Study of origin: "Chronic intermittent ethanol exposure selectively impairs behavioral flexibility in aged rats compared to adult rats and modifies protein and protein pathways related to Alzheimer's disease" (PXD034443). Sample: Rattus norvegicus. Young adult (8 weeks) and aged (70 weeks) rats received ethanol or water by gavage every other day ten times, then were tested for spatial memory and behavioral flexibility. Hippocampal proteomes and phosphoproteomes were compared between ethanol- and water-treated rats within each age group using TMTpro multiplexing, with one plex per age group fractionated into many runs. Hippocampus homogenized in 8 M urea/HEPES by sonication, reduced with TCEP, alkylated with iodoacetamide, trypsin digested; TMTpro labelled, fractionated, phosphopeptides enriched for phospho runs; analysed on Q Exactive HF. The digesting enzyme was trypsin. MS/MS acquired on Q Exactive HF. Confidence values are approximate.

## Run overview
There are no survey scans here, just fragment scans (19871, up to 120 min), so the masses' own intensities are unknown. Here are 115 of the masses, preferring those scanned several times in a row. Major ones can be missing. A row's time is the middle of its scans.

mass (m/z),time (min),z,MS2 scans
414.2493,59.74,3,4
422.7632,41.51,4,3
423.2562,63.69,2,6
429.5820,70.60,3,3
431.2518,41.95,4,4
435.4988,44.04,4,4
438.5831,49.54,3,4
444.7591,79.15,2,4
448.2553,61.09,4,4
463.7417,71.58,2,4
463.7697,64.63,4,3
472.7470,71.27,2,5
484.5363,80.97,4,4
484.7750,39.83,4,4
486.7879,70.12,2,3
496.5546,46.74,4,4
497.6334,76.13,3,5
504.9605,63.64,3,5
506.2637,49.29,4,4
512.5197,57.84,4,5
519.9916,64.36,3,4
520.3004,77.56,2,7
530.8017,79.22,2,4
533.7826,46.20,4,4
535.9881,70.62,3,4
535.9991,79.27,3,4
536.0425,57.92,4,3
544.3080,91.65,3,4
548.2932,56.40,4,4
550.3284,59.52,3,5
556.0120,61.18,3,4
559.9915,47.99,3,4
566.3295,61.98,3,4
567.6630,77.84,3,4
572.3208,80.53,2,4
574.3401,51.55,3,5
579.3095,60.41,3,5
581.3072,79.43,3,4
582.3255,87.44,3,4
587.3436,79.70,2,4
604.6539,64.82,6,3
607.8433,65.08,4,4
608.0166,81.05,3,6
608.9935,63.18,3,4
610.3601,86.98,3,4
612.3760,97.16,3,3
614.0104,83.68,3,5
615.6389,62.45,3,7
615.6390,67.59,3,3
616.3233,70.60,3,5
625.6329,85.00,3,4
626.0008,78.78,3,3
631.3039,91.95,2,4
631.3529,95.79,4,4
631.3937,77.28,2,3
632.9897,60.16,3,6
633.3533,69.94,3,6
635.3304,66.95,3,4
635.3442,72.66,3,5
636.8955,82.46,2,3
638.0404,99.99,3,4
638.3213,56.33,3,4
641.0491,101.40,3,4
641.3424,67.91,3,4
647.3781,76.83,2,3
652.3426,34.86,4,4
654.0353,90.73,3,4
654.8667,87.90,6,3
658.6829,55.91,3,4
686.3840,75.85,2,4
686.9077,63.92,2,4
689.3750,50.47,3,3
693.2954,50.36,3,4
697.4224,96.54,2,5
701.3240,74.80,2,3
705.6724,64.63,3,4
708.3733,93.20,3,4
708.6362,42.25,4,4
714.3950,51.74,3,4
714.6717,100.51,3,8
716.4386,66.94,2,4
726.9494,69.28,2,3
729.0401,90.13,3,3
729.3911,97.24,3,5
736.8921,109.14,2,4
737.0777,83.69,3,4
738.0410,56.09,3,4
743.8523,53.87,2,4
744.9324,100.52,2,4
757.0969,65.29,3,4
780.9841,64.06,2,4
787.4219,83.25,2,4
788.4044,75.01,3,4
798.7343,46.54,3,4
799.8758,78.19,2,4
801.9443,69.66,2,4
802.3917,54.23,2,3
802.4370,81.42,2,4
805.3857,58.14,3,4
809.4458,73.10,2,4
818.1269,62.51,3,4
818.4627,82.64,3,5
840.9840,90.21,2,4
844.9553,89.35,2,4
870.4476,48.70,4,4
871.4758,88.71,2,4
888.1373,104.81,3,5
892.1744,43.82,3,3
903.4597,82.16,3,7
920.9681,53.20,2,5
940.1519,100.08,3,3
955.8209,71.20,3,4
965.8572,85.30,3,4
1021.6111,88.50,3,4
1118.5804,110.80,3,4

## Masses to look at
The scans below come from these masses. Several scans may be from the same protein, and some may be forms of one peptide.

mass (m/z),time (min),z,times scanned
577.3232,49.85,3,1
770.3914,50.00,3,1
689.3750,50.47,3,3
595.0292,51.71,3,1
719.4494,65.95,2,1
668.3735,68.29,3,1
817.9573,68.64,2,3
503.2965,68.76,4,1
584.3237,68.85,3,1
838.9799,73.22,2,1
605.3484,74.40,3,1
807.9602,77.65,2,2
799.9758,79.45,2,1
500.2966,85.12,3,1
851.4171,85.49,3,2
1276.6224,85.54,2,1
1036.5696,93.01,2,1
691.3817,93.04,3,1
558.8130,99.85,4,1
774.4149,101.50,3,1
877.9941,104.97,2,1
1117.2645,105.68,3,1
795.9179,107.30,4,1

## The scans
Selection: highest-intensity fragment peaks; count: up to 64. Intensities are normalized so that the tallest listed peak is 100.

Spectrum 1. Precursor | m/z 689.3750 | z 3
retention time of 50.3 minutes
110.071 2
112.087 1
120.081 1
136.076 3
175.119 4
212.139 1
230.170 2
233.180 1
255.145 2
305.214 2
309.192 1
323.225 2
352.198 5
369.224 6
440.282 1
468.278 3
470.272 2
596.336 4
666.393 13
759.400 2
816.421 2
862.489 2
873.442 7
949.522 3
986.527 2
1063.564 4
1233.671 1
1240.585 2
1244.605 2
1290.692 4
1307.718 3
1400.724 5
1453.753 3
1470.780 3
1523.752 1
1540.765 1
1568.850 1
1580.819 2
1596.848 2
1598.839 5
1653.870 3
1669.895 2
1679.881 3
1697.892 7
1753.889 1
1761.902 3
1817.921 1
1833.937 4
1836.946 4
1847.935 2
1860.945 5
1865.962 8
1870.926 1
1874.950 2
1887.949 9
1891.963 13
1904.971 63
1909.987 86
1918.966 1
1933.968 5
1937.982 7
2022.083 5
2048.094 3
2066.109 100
Peptide: (+304.21)-YQYGGLNSGRPVTPPR
Probability: 0.99
Annotated peaks: y1 175.119 | y3 369.224 | y4 470.272 | y6 666.393 | y13 1307.718 | y14 1470.780 | y15 1598.839 | b1 468.278 | b2 596.336 | b3 759.400 | b4 816.421 | b5 873.442 | b6 986.527 | b10 1400.724 | b12 1596.848 | b13 1697.892 | y2-NH3 255.145 | y3-NH3 352.198 | y8-NH3 862.489 | y9-NH3 949.522 | y10-NH3 1063.564 | y12-NH3 1233.671 | y13-NH3 1290.692 | y14-NH3 1453.753 | y15-H2O 1580.819 | b13-H2O 1679.881 | a1 440.282 | a12 1568.850 | a13 1669.895 | parent 2066.109 | imm. R-NH3 112.087 | imm. Y 136.076 | intact tag 305.214

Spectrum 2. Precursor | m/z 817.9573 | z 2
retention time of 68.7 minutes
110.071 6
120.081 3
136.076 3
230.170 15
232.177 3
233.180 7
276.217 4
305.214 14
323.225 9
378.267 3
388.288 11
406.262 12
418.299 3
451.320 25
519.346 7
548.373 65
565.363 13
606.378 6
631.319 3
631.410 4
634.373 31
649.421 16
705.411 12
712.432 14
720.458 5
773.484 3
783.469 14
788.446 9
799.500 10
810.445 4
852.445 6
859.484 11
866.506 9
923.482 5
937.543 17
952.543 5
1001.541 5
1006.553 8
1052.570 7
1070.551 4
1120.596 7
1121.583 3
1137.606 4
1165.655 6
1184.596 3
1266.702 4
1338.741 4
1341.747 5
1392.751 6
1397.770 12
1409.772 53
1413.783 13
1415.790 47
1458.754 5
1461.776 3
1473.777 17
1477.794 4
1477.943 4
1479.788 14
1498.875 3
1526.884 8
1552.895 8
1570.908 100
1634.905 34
Peptide: (+304.21)-TLDAM(+15.99)AFNK(+304.21)
Probability: 0.99
Annotated peaks: y1 451.320 | y2 565.363 | y3 712.432 | y4 783.469 | y6 1001.541 | b1 406.262 | b2 519.346 | b3 634.373 | b4 705.411 | b5 852.445 | b6 923.482 | b7 1070.551 | b8 1184.596 | y5-CH4SO 866.506 | y6-CH4SO 937.543 | y7-CH4SO 1052.570 | y8-CH4SO 1165.655 | b5-CH4SO 788.446 | b6-CH4SO 859.484 | b7-CH4SO 1006.553 | b8-CH4SO 1120.596 | a1 378.267 | a3 606.378 | parent 1634.905 | imm. F 120.081 | intact tag 305.214

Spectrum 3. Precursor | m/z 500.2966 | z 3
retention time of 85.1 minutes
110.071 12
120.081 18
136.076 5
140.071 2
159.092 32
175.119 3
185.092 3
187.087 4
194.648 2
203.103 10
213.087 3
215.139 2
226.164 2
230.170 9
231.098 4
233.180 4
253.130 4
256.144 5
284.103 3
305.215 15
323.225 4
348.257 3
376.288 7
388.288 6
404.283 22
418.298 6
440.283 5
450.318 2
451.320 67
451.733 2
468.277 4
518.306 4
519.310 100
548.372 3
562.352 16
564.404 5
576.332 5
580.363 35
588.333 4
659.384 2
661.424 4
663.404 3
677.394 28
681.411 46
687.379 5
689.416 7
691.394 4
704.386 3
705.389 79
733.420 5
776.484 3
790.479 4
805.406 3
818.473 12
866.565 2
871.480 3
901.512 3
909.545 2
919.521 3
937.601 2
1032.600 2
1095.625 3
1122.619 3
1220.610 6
Peptide: (+304.21)-VDWLTEK(+304.21)
Probability: 0.99
Annotated peaks: y1 451.320 | y1++ 226.164 | y2 580.363 | y3 681.411 | b1 404.283 | b2 519.310 | b3 705.389 | b4 818.473 | b5 919.521 | y2-H2O 562.352 | y3-H2O 663.404 | y4-H2O 776.484 | b3-H2O 687.379 | b5-H2O 901.512 | a1 376.288 | a3 677.394 | a4 790.479 | internal-TE-CO 203.103 | internal-TE-H2O 213.087 | internal-LT 215.139 | internal-TE 231.098 | imm. W 159.092 | intact tag 305.215

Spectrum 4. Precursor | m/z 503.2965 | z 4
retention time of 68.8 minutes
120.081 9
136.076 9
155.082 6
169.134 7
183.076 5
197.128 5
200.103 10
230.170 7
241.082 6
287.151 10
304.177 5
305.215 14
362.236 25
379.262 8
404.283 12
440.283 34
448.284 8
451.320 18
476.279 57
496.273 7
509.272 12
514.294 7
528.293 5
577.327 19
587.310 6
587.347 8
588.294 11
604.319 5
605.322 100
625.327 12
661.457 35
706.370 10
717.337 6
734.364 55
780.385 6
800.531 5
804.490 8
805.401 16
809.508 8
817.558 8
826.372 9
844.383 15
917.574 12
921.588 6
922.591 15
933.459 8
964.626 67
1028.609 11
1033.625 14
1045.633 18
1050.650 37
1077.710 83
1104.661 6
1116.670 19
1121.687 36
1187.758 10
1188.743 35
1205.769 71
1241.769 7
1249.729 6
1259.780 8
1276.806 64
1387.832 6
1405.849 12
Peptide: (+304.21)-GNEEAQIFRPLK(+304.21)
Probability: 0.99
Annotated peaks: y1 451.320 | y3 661.457 | y4 817.558 | y5 964.626 | y6 1077.710 | y7 1205.769 | y8 1276.806 | y9 1405.849 | b1 362.236 | b2 476.279 | b3 605.322 | b4 734.364 | b5 805.401 | b6 933.459 | y4-NH3 800.531 | y7-NH3 1188.743 | y8-NH3 1259.780 | y9-H2O 1387.832 | b3-H2O 587.310 | b3-NH3 588.294 | b4-NH3 717.337 | a2 448.284 | a3 577.327 | a4 706.370 | internal-AQ 200.103 | internal-FR 304.177 | imm. F 120.081 | intact tag 305.215

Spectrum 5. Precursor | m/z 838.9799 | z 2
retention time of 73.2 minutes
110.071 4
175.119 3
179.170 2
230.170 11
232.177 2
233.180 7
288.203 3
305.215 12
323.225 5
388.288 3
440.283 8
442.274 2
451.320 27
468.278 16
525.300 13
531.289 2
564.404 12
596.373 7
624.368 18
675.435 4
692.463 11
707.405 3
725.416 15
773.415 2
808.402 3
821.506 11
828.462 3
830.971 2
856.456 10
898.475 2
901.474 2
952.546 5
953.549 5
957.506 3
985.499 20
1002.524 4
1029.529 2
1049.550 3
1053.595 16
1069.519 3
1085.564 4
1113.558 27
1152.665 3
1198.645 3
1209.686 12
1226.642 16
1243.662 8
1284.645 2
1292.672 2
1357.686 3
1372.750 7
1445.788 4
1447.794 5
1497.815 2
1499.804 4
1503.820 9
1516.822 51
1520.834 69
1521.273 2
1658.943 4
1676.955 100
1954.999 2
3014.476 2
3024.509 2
Peptide: (+304.21)-YGVTMEQIK(+304.21)
Probability: 0.99
Annotated peaks: y1 451.320 | y2 564.404 | y3 692.463 | y4 821.506 | y5 952.546 | y6 1053.595 | y7 1152.665 | y8 1209.686 | b1 468.278 | b2 525.300 | b3 624.368 | b4 725.416 | b5 856.456 | b6 985.499 | b7 1113.558 | b8 1226.642 | y3-NH3 675.435 | b4-H2O 707.405 | a1 440.283 | a3 596.373 | a5 828.462 | a6 957.506 | a7 1085.564 | a8 1198.645 | parent 1676.955 | intact tag 305.215 | y5 M+1 953.549

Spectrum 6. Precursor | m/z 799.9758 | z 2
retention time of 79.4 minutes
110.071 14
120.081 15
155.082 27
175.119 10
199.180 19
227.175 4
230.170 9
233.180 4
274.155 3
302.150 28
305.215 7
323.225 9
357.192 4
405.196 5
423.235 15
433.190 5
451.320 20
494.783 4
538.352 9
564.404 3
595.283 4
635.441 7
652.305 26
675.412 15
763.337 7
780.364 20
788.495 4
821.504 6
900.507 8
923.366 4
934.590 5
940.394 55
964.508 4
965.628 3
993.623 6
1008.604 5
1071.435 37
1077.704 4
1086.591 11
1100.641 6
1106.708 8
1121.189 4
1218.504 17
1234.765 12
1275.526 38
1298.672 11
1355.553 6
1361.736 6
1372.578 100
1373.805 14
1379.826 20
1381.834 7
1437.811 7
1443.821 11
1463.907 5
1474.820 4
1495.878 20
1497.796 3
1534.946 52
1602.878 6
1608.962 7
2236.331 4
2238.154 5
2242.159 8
Peptide: (+304.21)-M(+15.99)NVLADALK(+304.21)
Probability: 0.90
Annotated peaks: y1 451.320 | y2 564.404 | y3 635.441 | y5 821.504 | y6 934.590 | b6 964.508 | b6-CH4SO 900.507 | intact tag 305.215

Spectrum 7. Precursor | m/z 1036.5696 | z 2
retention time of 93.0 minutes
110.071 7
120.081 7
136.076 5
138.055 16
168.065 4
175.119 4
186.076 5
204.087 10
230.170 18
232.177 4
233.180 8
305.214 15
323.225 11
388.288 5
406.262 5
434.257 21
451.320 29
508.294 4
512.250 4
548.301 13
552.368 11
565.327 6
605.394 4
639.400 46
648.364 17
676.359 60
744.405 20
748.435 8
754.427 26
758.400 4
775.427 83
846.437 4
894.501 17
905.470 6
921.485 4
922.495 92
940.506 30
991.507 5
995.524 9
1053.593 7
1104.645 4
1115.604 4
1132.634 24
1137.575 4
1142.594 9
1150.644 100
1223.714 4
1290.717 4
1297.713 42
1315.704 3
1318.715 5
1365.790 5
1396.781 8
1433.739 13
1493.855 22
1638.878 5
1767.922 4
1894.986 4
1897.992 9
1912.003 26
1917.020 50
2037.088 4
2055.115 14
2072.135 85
Peptide: (+304.21)-ENQVFPLWDSTK(+304.21)
Probability: 0.99
Annotated peaks: y1 451.320 | y2 552.368 | y3 639.400 | y4 754.427 | y5 940.506 | y6 1053.593 | y7 1150.644 | y8 1297.713 | y9 1396.781 | y11 1638.878 | b1 434.257 | b2 548.301 | b3 676.359 | b4 775.427 | b5 922.495 | b7 1132.634 | b8 1318.715 | b9 1433.739 | b4-NH3 758.400 | b5-NH3 905.470 | b7-NH3 1115.604 | a1 406.262 | a3 648.364 | a5 894.501 | a7 1104.645 | a8 1290.717 | parent 2072.135 | internal-PLWD 512.250 | imm. F 120.081 | intact tag 305.214

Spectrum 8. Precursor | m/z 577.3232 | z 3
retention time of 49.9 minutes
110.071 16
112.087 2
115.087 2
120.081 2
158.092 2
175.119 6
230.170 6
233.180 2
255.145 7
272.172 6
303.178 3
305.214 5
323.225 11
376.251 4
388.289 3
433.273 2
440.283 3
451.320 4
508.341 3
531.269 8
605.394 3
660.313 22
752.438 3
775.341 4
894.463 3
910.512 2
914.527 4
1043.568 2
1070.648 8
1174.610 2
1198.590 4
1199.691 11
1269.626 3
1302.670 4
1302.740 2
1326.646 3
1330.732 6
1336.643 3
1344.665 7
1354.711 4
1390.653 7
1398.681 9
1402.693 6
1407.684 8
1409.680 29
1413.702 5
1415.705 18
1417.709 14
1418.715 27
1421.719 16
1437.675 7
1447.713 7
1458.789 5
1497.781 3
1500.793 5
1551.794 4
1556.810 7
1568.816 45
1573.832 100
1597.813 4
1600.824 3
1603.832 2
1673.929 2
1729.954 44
Peptide: (+304.21)-AFK(+304.21)DEMQPR
Probability: 0.99
Annotated peaks: y1 175.119 | y2 272.172 | y4 531.269 | y5 660.313 | y6 775.341 | y8 1354.711 | b1 376.251 | b4 1070.648 | b5 1199.691 | b6 1330.732 | b7 1458.789 | y1-NH3 158.092 | y2-NH3 255.145 | a6 1302.740 | parent 1729.954 | imm. R-NH3 112.087 | imm. F 120.081 | intact tag 305.214

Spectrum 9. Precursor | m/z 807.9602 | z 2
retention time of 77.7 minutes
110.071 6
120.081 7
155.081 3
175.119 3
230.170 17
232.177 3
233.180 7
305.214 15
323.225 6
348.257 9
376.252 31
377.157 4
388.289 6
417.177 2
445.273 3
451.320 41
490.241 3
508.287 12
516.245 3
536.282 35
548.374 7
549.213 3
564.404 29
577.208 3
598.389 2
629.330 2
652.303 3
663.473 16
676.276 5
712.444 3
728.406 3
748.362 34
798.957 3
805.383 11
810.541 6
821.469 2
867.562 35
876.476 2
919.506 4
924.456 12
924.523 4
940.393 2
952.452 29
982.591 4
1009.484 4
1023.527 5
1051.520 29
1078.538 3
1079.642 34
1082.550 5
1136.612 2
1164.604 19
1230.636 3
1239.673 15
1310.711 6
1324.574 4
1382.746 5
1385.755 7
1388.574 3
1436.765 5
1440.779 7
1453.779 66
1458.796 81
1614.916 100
Peptide: (+304.21)-AC(+57.02)PDGFVLK(+304.21)
Probability: 0.99
Annotated peaks: y1 451.320 | y2 564.404 | y3 663.473 | y4 810.541 | y5 867.562 | y6 982.591 | y7 1079.642 | y8 1239.673 | b1 376.252 | b2 536.282 | b4 748.362 | b5 805.383 | b6 952.452 | b7 1051.520 | b8 1164.604 | a1 348.257 | a2 508.287 | a6 924.456 | a7 1023.527 | a8 1136.612 | parent-H2O++ 798.957 | parent 1614.916 | internal-PDGF 417.177 | internal-PDGFV 516.245 | internal-PDGFVL 629.330 | imm. F 120.081 | intact tag 305.214

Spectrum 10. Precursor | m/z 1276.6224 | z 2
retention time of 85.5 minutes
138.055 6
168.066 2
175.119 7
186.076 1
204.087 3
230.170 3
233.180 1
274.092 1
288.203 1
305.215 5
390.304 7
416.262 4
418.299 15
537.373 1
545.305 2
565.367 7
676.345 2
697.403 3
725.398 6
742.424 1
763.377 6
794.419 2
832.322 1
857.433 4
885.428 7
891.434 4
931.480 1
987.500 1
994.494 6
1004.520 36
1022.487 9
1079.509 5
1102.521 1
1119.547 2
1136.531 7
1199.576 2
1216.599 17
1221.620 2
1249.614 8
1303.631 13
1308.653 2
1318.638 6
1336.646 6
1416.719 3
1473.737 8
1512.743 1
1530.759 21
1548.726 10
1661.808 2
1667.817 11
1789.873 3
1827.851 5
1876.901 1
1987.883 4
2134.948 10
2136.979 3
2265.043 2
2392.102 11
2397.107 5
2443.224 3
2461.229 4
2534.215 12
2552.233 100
Peptide: (+304.21)-IFC(+57.02)C(+57.02)HGGLSPDLQSMEQIR
Probability: 0.99
Annotated peaks: y1 175.119 | y2 288.203 | y3 416.262 | y4 545.305 | y5 676.345 | y6 763.377 | y7 891.434 | y8 1004.520 | y9 1119.547 | y10 1216.599 | y11 1303.631 | y12 1416.719 | y13 1473.737 | y14 1530.759 | y15 1667.817 | y16 1827.851 | y17 1987.883 | y18 2134.948 | b1 418.299 | b2 565.367 | b3 725.398 | b4 885.428 | b5 1022.487 | b6 1079.509 | b7 1136.531 | b8 1249.614 | b9 1336.646 | b11 1548.726 | b12 1661.808 | b13 1789.873 | b14 1876.901 | b16 2136.979 | b17 2265.043 | y8-NH3 987.500 | y9-NH3 1102.521 | y10-NH3 1199.576 | y14-H2O 1512.743 | b9-H2O 1318.638 | a1 390.304 | a2 537.373 | a3 697.403 | a4 857.433 | a5 994.494 | a8 1221.620 | a9 1308.653 | parent 2552.233 | intact tag 305.215

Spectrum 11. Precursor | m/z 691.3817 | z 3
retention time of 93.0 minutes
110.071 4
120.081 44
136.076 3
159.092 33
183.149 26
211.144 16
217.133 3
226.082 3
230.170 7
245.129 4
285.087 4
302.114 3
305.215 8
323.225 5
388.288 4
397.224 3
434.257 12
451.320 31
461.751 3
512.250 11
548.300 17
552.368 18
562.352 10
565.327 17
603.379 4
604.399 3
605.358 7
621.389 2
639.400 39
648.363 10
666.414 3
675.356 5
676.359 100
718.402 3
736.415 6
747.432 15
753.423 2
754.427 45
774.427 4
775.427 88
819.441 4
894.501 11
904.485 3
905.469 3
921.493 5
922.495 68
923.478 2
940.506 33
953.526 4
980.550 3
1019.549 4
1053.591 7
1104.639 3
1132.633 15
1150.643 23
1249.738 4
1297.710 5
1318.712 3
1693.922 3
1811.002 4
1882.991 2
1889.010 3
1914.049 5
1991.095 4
Same neutral mass as scan 7, at another charge and at about the same time. Shared peaks include that scan's y1, y2, y3, y4, y5, y6, y7 and y8.
Peptide: (+304.21)-ENQVFPLWDSTK(+304.21)
Probability: 0.99
Annotated peaks: y1 451.320 | y2 552.368 | y3 639.400 | y4 754.427 | y5 940.506 | y6 1053.591 | y7 1150.643 | y8 1297.710 | b1 434.257 | b2 548.300 | b3 676.359 | b4 775.427 | b5 922.495 | b6 1019.549 | b7 1132.633 | b8 1318.712 | y3-H2O 621.389 | y4-H2O 736.415 | y5-NH3 923.478 | y5-H2O++ 461.751 | b5-H2O 904.485 | b5-NH3 905.469 | a3 648.363 | a4 747.432 | a5 894.501 | a7 1104.639 | internal-PL-CO 183.149 | internal-PL 211.144 | internal-FP-CO 217.133 | internal-FP 245.129 | internal-WD 302.114 | internal-PLW 397.224 | internal-PLWD 512.250 | imm. F 120.081 | imm. W 159.092 | intact tag 305.215

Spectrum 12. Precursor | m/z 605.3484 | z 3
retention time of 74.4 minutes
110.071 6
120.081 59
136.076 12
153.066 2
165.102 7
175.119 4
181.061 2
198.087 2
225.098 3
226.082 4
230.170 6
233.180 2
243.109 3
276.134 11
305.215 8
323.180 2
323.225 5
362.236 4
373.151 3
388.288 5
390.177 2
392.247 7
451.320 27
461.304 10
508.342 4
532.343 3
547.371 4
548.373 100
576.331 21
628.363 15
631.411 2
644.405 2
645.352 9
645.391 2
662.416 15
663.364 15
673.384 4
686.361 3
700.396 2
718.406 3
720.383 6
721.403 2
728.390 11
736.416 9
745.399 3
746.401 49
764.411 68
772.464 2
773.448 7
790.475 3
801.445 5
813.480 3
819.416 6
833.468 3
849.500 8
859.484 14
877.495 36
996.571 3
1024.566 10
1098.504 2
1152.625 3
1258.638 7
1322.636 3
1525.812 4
Peptide: (+304.21)-GVDSTIFQNPK(+304.21)
Probability: 0.99
Annotated peaks: y1 451.320 | y2 548.373 | y3 662.416 | y4 790.475 | b1 362.236 | b2 461.304 | b3 576.331 | b4 663.364 | b5 764.411 | b6 877.495 | b7 1024.566 | b8 1152.625 | y3-H2O 644.405 | y3-NH3 645.391 | y4-H2O 772.464 | y4-NH3 773.448 | b4-H2O 645.352 | b5-H2O 746.401 | b6-H2O 859.484 | a5 736.416 | a6 849.500 | a7 996.571 | internal-QN 243.109 | internal-FQ 276.134 | internal-FQN 390.177 | imm. F 120.081 | intact tag 305.215

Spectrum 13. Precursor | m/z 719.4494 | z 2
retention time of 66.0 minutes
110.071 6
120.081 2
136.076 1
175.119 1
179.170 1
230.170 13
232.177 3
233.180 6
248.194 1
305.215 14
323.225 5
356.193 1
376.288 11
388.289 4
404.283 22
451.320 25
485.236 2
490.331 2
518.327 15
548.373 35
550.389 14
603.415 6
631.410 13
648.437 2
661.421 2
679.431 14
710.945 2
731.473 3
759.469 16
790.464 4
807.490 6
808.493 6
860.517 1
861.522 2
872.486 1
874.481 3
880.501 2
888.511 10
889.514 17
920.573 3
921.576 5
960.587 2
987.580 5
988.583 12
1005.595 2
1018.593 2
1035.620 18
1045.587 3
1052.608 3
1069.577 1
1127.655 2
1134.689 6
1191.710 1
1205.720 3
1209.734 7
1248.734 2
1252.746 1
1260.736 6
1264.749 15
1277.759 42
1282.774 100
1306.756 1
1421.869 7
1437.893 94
Peptide: (+304.21)-VNLQEVK(+304.21)
Probability: 0.99
Annotated peaks: y1 451.320 | y2 550.389 | y3 679.431 | y4 807.490 | y5 920.573 | b1 404.283 | b2 518.327 | b3 631.410 | b4 759.469 | b5 888.511 | b6 987.580 | y3-H2O 661.421 | y4-NH3 790.464 | a1 376.288 | a2 490.331 | a3 603.415 | a4 731.473 | a5 860.517 | parent 1437.893 | internal-NLQ 356.193 | internal-NLQE 485.236 | intact tag 305.215

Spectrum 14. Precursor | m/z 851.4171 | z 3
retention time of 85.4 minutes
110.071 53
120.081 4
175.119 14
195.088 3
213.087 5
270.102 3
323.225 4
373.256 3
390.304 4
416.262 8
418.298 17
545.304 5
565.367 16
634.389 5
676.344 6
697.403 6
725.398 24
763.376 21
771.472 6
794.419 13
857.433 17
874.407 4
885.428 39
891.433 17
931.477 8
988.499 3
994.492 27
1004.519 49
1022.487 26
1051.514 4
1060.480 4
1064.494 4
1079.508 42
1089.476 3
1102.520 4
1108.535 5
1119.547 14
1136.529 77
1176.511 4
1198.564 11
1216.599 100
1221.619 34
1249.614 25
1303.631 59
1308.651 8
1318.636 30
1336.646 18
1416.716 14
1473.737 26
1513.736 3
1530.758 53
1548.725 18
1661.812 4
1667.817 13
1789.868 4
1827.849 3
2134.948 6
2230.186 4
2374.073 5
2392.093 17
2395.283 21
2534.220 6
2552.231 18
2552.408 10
The same neutral mass as scan 10, in a different charge state and at about the same time. Recurring here: scan 10's y10, y11, y12, y13, y14, y15, y16 and y18.
Peptide: (+304.21)-IFC(+57.02)C(+57.02)HGGLSPDLQSMEQIR
Probability: 0.99
Annotated peaks: y1 175.119 | y3 416.262 | y4 545.304 | y5 676.344 | y6 763.376 | y7 891.433 | y8 1004.519 | y9 1119.547 | y10 1216.599 | y11 1303.631 | y12 1416.716 | y13 1473.737 | y14 1530.758 | y15 1667.817 | y16 1827.849 | y18 2134.948 | b1 418.298 | b2 565.367 | b3 725.398 | b4 885.428 | b5 1022.487 | b6 1079.508 | b7 1136.529 | b8 1249.614 | b9 1336.646 | b11 1548.725 | b12 1661.812 | b13 1789.868 | y7-NH3 874.407 | y9-NH3 1102.520 | y14-NH3 1513.736 | b9-H2O 1318.636 | b16-NH3++ 1060.480 | a1 390.304 | a3 697.403 | a4 857.433 | a5 994.492 | a6 1051.514 | a7 1108.535 | a8 1221.619 | a9 1308.651 | parent 2552.231 | internal-HG 195.088 | internal-PD 213.087 | imm. H 110.071 | imm. F 120.081

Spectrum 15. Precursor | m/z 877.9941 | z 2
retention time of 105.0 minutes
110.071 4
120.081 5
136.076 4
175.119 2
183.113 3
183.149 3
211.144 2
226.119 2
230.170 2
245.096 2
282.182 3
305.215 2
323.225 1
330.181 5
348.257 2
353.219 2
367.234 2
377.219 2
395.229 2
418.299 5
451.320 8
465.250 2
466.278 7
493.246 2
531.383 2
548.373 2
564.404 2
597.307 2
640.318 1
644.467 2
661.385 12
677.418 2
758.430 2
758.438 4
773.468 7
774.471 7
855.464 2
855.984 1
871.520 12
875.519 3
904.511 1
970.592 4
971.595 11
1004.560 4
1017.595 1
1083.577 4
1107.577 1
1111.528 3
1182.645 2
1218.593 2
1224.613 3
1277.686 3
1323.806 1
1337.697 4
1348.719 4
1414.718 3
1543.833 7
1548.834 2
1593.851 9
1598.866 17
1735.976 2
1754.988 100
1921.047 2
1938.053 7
Peptide: (+304.21)-LLLTLTEEEFSR
Probability: 0.90
Annotated peaks: y1 175.119 | y9 1111.528 | y10 1224.613 | y11 1337.697 | b1 418.299 | b2 531.383 | b3 644.467 | parent 1754.988 | imm. F 120.081 | intact tag 305.215
Probable co-eluting peptide: (+304.21)-LQDPLVPIAAPM(+15.99)PPSIPQSNLETPPLPPPR (4+, m/z 876.49): y4 466.278 | b3 661.385 | b4 758.438 | y7 773.468 | b5 871.520 | b6 970.592

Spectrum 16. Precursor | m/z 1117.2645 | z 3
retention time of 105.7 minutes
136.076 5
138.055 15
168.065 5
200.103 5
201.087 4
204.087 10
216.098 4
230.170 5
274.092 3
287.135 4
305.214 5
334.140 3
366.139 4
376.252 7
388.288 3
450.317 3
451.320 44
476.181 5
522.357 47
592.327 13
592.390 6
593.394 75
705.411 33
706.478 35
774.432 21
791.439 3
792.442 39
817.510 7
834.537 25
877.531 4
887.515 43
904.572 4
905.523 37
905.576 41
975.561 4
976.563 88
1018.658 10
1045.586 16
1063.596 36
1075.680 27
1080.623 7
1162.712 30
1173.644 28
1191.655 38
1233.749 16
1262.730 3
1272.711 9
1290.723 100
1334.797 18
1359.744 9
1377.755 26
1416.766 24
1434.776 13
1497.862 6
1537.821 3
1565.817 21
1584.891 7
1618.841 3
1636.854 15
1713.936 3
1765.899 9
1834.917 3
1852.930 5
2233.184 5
Peptide: (+304.21)-ASEISIASQVSGMAESYTASGIAQIAAK(+304.21)
Probability: 0.99
Annotated peaks: y1 451.320 | y2 522.357 | y3 593.394 | y4 706.478 | y5 834.537 | y6 905.576 | y7 1018.658 | y8 1075.680 | y9 1162.712 | y10 1233.749 | y11 1334.797 | y12 1497.862 | y13 1584.891 | y14 1713.936 | b1 376.252 | b3 592.327 | b4 705.411 | b5 792.442 | b6 905.523 | b7 976.563 | b8 1063.596 | b9 1191.655 | b10 1290.723 | b11 1377.755 | b12 1434.776 | b13 1565.817 | b14 1636.854 | b15 1765.899 | b16 1852.930 | y5-NH3 817.510 | b5-H2O 774.432 | b6-H2O 887.515 | b8-H2O 1045.586 | b9-H2O 1173.644 | b10-H2O 1272.711 | b11-H2O 1359.744 | b12-H2O 1416.766 | b14-H2O 1618.841 | b16-H2O 1834.917 | a6 877.531 | a10 1262.730 | a13 1537.821 | internal-AQ 200.103 | internal-AE 201.087 | internal-SQ 216.098 | internal-ASQ 287.135 | imm. Y 136.076 | intact tag 305.214

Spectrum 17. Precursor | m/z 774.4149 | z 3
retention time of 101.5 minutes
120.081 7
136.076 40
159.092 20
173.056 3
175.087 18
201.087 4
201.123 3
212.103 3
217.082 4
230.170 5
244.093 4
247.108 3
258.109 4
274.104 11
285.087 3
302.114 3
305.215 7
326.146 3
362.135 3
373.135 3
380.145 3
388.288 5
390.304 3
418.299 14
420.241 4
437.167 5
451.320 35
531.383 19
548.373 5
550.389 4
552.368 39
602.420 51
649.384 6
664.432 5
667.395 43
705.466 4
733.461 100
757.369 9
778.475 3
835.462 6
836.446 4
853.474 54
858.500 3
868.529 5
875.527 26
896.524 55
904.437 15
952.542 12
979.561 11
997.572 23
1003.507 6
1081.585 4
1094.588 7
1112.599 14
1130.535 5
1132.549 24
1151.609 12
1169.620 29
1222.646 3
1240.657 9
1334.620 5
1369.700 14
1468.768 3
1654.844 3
Peptide: (+304.21)-LIAMYTDGAEVWDTK(+304.21)
Probability: 0.99
Annotated peaks: y1 451.320 | y2 552.368 | y3 667.395 | y4 853.474 | y5 952.542 | y6 1081.585 | b1 418.299 | b2 531.383 | b3 602.420 | b4 733.461 | b5 896.524 | b6 997.572 | b7 1112.599 | b8 1169.620 | b9 1240.657 | b10 1369.700 | b11 1468.768 | b12 1654.844 | y3-H2O 649.384 | y4-H2O 835.462 | y4-NH3 836.446 | b6-H2O 979.561 | b7-H2O 1094.588 | b8-H2O 1151.609 | b9-H2O 1222.646 | a1 390.304 | a4 705.466 | a5 868.529 | internal-DG 173.056 | internal-AE 201.087 | internal-TD 217.082 | internal-DGA 244.093 | internal-GAE 258.109 | internal-TDG 274.104 | internal-WD 302.114 | internal-YTD-H2O 362.135 | internal-DGAE 373.135 | internal-YTD 380.145 | internal-YTDG 437.167 | imm. Y 136.076 | imm. W 159.092 | intact tag 305.215

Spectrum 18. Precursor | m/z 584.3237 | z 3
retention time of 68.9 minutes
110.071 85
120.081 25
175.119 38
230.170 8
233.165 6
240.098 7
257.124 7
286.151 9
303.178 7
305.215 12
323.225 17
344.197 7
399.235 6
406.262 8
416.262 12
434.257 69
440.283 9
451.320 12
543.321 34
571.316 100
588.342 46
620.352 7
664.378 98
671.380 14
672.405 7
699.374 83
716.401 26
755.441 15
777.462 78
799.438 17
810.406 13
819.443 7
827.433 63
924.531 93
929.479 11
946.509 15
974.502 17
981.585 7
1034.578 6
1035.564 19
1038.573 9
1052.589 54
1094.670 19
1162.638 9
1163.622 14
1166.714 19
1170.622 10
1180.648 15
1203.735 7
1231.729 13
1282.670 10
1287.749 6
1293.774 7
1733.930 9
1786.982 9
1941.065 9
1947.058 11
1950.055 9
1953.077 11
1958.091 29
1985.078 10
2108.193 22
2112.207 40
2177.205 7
Peptide: (+304.21)-EHQQFITFLQR
Probability: 0.99
Annotated peaks: y1 175.119 | y2 303.178 | y3 416.262 | y5 664.378 | y6 777.462 | y7 924.531 | y8 1052.589 | y9 1180.648 | b1 434.257 | b2 571.316 | b3 699.374 | b4 827.433 | b5 974.502 | y2-NH3 286.151 | y3-NH3 399.235 | y8-H2O 1034.578 | y8-NH3 1035.564 | y9-H2O 1162.638 | y9-NH3 1163.622 | b4-NH3 810.406 | b7-H2O 1170.622 | a1 406.262 | a2 543.321 | a3 671.380 | a4 799.438 | a5 946.509 | internal-QQ 257.124 | imm. H 110.071 | imm. F 120.081 | intact tag 305.215

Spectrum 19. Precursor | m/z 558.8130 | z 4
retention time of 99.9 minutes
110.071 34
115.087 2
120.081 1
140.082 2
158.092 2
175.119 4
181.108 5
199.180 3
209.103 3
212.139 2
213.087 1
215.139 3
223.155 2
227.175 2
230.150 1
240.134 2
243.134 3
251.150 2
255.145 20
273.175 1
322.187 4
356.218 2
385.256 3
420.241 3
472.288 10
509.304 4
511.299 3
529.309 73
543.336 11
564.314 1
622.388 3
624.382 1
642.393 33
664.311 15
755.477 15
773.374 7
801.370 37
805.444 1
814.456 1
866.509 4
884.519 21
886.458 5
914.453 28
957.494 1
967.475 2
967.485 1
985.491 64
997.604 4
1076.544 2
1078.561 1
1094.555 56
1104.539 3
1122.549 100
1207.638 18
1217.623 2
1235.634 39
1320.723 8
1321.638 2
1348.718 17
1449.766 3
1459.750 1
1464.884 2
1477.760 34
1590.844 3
Peptide: (+304.21)-DEDHIAHIIELLGSIPR
Probability: 0.99
Annotated peaks: y1 175.119 | y3 385.256 | y4 472.288 | y5 529.309 | y6 642.393 | y7 755.477 | y8 884.519 | y9 997.604 | y11++ 624.382 | b1 420.241 | b3 664.311 | b4 801.370 | b5 914.453 | b6 985.491 | b7 1122.549 | b8 1235.634 | b9 1348.718 | b10 1477.760 | b11 1590.844 | y1-NH3 158.092 | y2-NH3 255.145 | y5-H2O 511.299 | y8-H2O 866.509 | b6-H2O 967.485 | b7-H2O 1104.539 | b8-H2O 1217.623 | b10-H2O 1459.750 | a4 773.374 | a5 886.458 | a6 957.494 | a7 1094.555 | a8 1207.638 | a9 1320.723 | a10 1449.766 | internal-AH-CO 181.108 | internal-II-CO 199.180 | internal-AH 209.103 | internal-IE-CO 215.139 | internal-HI-CO 223.155 | internal-II 227.175 | internal-IE 243.134 | internal-HI 251.150 | internal-HIA 322.187 | internal-IIE 356.218 | imm. H 110.071

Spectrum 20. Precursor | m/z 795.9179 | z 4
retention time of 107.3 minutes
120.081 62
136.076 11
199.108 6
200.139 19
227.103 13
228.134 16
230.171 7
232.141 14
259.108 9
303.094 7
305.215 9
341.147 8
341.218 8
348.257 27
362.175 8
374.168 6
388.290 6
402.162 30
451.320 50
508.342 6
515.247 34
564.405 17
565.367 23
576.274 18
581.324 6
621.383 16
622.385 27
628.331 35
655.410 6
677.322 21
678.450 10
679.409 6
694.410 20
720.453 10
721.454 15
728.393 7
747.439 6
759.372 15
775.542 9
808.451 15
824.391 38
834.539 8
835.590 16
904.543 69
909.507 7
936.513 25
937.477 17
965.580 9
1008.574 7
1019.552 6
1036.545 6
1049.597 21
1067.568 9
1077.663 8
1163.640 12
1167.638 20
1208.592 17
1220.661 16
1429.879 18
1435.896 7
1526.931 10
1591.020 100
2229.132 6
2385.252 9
Peptide: (+304.21)-LFENQLNGPESIVNIGDVLFTGTADGR
Probability: 0.99
Annotated peaks: y2 232.141 | y6 576.274 | y7 677.322 | y8 824.391 | y9 937.477 | y10 1036.545 | y12 1208.592 | b2 565.367 | b3 694.410 | b4 808.451 | b5 936.513 | b6 1049.597 | b7 1163.640 | b8 1220.661 | imm. F 120.081 | intact tag 305.215

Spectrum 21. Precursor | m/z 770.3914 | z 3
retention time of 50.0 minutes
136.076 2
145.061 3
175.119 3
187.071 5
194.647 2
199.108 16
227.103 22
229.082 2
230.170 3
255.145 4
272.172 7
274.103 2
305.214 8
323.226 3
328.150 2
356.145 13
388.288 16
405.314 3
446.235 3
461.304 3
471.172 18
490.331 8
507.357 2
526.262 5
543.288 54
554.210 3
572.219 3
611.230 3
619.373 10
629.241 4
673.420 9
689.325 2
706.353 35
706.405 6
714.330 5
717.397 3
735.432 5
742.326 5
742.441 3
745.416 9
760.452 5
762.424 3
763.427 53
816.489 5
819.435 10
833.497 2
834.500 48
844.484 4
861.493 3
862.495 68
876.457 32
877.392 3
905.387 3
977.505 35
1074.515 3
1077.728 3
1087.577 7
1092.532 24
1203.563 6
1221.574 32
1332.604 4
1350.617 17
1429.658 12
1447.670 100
Peptide: K(+304.21)GESGVPEEDTGLYPSSPR
Probability: 0.85
Other possibilities: (+304.21)-KGESGVPEEDTGLYPSSPR (confidence 0.15)
Annotated peaks, assuming the first: y1 175.119 | y2 272.172 | y4 446.235 | y5 543.288 | y6 706.353 | y7 819.435 | y8 876.457 | y9 977.505 | y10 1092.532 | y11 1221.574 | y12 1350.617 | y13 1447.670 | b2 490.331 | b3 619.373 | b4 706.405 | b5 763.427 | b6 862.495 | y2-NH3 255.145 | y5-NH3 526.262 | y6-NH3 689.325 | y10-H2O 1074.515 | y11-H2O 1203.563 | y12-H2O 1332.604 | y13-H2O 1429.658 | b5-H2O 745.416 | b6-H2O 844.484 | a1 405.314 | a5 735.432 | a6 834.500 | internal-SG 145.061 | internal-GE 187.071 | internal-PE-CO 199.108 | internal-PE 227.103 | internal-GES 274.103 | internal-PEE 356.145 | internal-PEED 471.172 | internal-PEEDT 572.219 | internal-PEEDTG 629.241 | imm. Y 136.076 | intact tag 305.214

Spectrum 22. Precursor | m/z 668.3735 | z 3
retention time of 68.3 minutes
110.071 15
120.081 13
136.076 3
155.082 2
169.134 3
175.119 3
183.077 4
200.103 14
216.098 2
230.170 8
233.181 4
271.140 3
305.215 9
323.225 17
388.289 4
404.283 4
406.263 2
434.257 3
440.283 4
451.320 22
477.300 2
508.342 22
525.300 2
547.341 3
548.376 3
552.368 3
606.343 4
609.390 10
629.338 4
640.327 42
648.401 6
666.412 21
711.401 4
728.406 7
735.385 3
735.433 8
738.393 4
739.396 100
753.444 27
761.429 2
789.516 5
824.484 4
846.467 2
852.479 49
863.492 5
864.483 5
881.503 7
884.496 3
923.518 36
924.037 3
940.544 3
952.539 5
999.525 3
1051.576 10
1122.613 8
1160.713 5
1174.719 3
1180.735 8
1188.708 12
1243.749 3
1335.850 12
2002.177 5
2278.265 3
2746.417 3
Peptide: (+304.21)-GYDVIAQAQSGTGK(+304.21)
Probability: 0.99
Annotated peaks: y1 451.320 | y2 508.342 | y3 609.390 | y4 666.412 | y5 753.444 | y6 881.503 | y7 952.539 | b2 525.300 | b3 640.327 | b4 739.396 | b5 852.479 | b6 923.518 | b7 1051.576 | b8 1122.613 | y4-H2O 648.401 | y5-H2O 735.433 | y6-H2O 863.492 | y6-NH3 864.483 | a4 711.401 | a5 824.484 | internal-AQ 200.103 | internal-QS 216.098 | internal-AQA 271.140 | imm. Y 136.076 | intact tag 305.215

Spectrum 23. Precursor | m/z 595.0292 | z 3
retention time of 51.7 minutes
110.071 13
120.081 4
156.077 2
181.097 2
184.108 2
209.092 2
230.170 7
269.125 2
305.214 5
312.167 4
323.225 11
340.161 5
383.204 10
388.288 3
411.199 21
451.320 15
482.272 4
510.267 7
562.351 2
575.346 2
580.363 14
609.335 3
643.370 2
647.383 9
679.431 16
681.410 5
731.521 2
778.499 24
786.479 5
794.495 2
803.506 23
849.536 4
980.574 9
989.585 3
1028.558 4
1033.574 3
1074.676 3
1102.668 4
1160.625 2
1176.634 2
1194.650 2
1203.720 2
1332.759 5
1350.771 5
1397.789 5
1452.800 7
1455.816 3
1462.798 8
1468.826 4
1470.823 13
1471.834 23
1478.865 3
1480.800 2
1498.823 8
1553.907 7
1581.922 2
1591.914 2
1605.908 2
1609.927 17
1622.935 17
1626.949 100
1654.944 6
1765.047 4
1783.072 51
Compared with scan 3, this peptide measures about 284.20 Da heavier. The peaks in common include scan 3's y1, y2 and y3. Shifted by that mass: scan 3's b2 to 803.506 (b4 here), b3 to 989.585 (b5 here), b4 to 1102.668 (b6 here), b5 to 1203.720 (b7 here).
Peptide: RK(+304.21)VDWLTEK(+304.21)
Probability: 0.99
Annotated peaks: y1 451.320 | y2 580.363 | y3 681.410 | y4 794.495 | y5 980.574 | b4 803.506 | b5 989.585 | b6 1102.668 | b7 1203.720 | b8 1332.759 | y2-H2O 562.351 | y5-NH3++ 482.272 | b4-NH3 786.479 | a6 1074.676 | parent 1783.072 | intact tag 305.214

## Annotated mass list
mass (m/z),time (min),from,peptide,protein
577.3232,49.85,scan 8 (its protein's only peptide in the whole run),(+304.21)-AFK(+304.21)DEMQPR,Mas1 (rests on one peptide)
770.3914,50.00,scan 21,K(+304.21)GESGVPEEDTGLYPSSPR (site uncertain),Lysmd1
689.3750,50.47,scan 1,(+304.21)-YQYGGLNSGRPVTPPR,Ppp1cb
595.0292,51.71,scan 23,RK(+304.21)VDWLTEK(+304.21),Eif4a2 (or a close relative)
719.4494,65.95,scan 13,(+304.21)-VNLQEVK(+304.21),Wdr11
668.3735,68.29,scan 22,(+304.21)-GYDVIAQAQSGTGK(+304.21),Eif4a2
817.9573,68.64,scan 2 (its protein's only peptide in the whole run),(+304.21)-TLDAM(+15.99)AFNK(+304.21),Hexb (rests on one peptide)
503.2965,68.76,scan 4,(+304.21)-GNEEAQIFRPLK(+304.21),Eftud2
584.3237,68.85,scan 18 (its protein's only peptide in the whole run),(+304.21)-EHQQFITFLQR,Gpam (rests on one peptide)
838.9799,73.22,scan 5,(+304.21)-YGVTMEQIK(+304.21),Lysmd1
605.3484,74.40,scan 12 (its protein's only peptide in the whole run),(+304.21)-GVDSTIFQNPK(+304.21),Ascc1 (rests on one peptide)
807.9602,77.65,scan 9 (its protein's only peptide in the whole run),(+304.21)-AC(+57.02)PDGFVLK(+304.21),Nsg1 (rests on one peptide)
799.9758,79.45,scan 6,(+304.21)-M(+15.99)NVLADALK(+304.21),Rps15a
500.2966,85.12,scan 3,(+304.21)-VDWLTEK(+304.21),Eif4a2 (or a close relative)
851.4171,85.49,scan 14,(+304.21)-IFC(+57.02)C(+57.02)HGGLSPDLQSMEQIR,Ppp1cb (or a close relative)
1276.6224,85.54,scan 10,(+304.21)-IFC(+57.02)C(+57.02)HGGLSPDLQSMEQIR,Ppp1cb (or a close relative)
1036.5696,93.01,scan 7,(+304.21)-ENQVFPLWDSTK(+304.21),Dmxl1
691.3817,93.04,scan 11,(+304.21)-ENQVFPLWDSTK(+304.21),Dmxl1
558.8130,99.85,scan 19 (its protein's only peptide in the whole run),(+304.21)-DEDHIAHIIELLGSIPR,Srpk2 (rests on one peptide)
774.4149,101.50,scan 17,(+304.21)-LIAMYTDGAEVWDTK(+304.21),Wdr11
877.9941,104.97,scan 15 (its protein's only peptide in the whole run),(+304.21)-LLLTLTEEEFSR,Bfar (rests on one peptide)
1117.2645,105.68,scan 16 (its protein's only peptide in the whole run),(+304.21)-ASEISIASQVSGMAESYTASGIAQIAAK(+304.21),Pitpnm2 (rests on one peptide)
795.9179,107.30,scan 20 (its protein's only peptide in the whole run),(+304.21)-LFENQLNGPESIVNIGDVLFTGTADGR,Apmap (rests on one peptide)

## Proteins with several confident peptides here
- Scans 1, 10 and 14: 2 peptides of Serine/threonine-protein phosphatase PP1-beta catalytic subunit (Ppp1cb, P62142). These scans cover residues 168-186 and 304-319 of its 327 residues. 1 of the peptides could also come from a close relative.
- Scans 3, 22 and 23: 3 peptides of Eukaryotic initiation factor 4A-II (Eif4a2, Q5RKI1). These scans cover residues 70-83 and 284-292 of its 407 residues. 2 of the peptides could also come from a close relative.
- Scans 5 and 21: 2 peptides of LysM and putative peptidoglycan-binding domain-containing protein 1 (Lysmd1, Q5HZA4). These scans cover residues 57-65 and 178-196 of its 227 residues.
- Scans 13 and 17: 2 peptides of WD repeat domain 11 (Wdr11, A0A8I6ACB1). These scans cover residues 766-780 and 984-990 of its 1224 residues.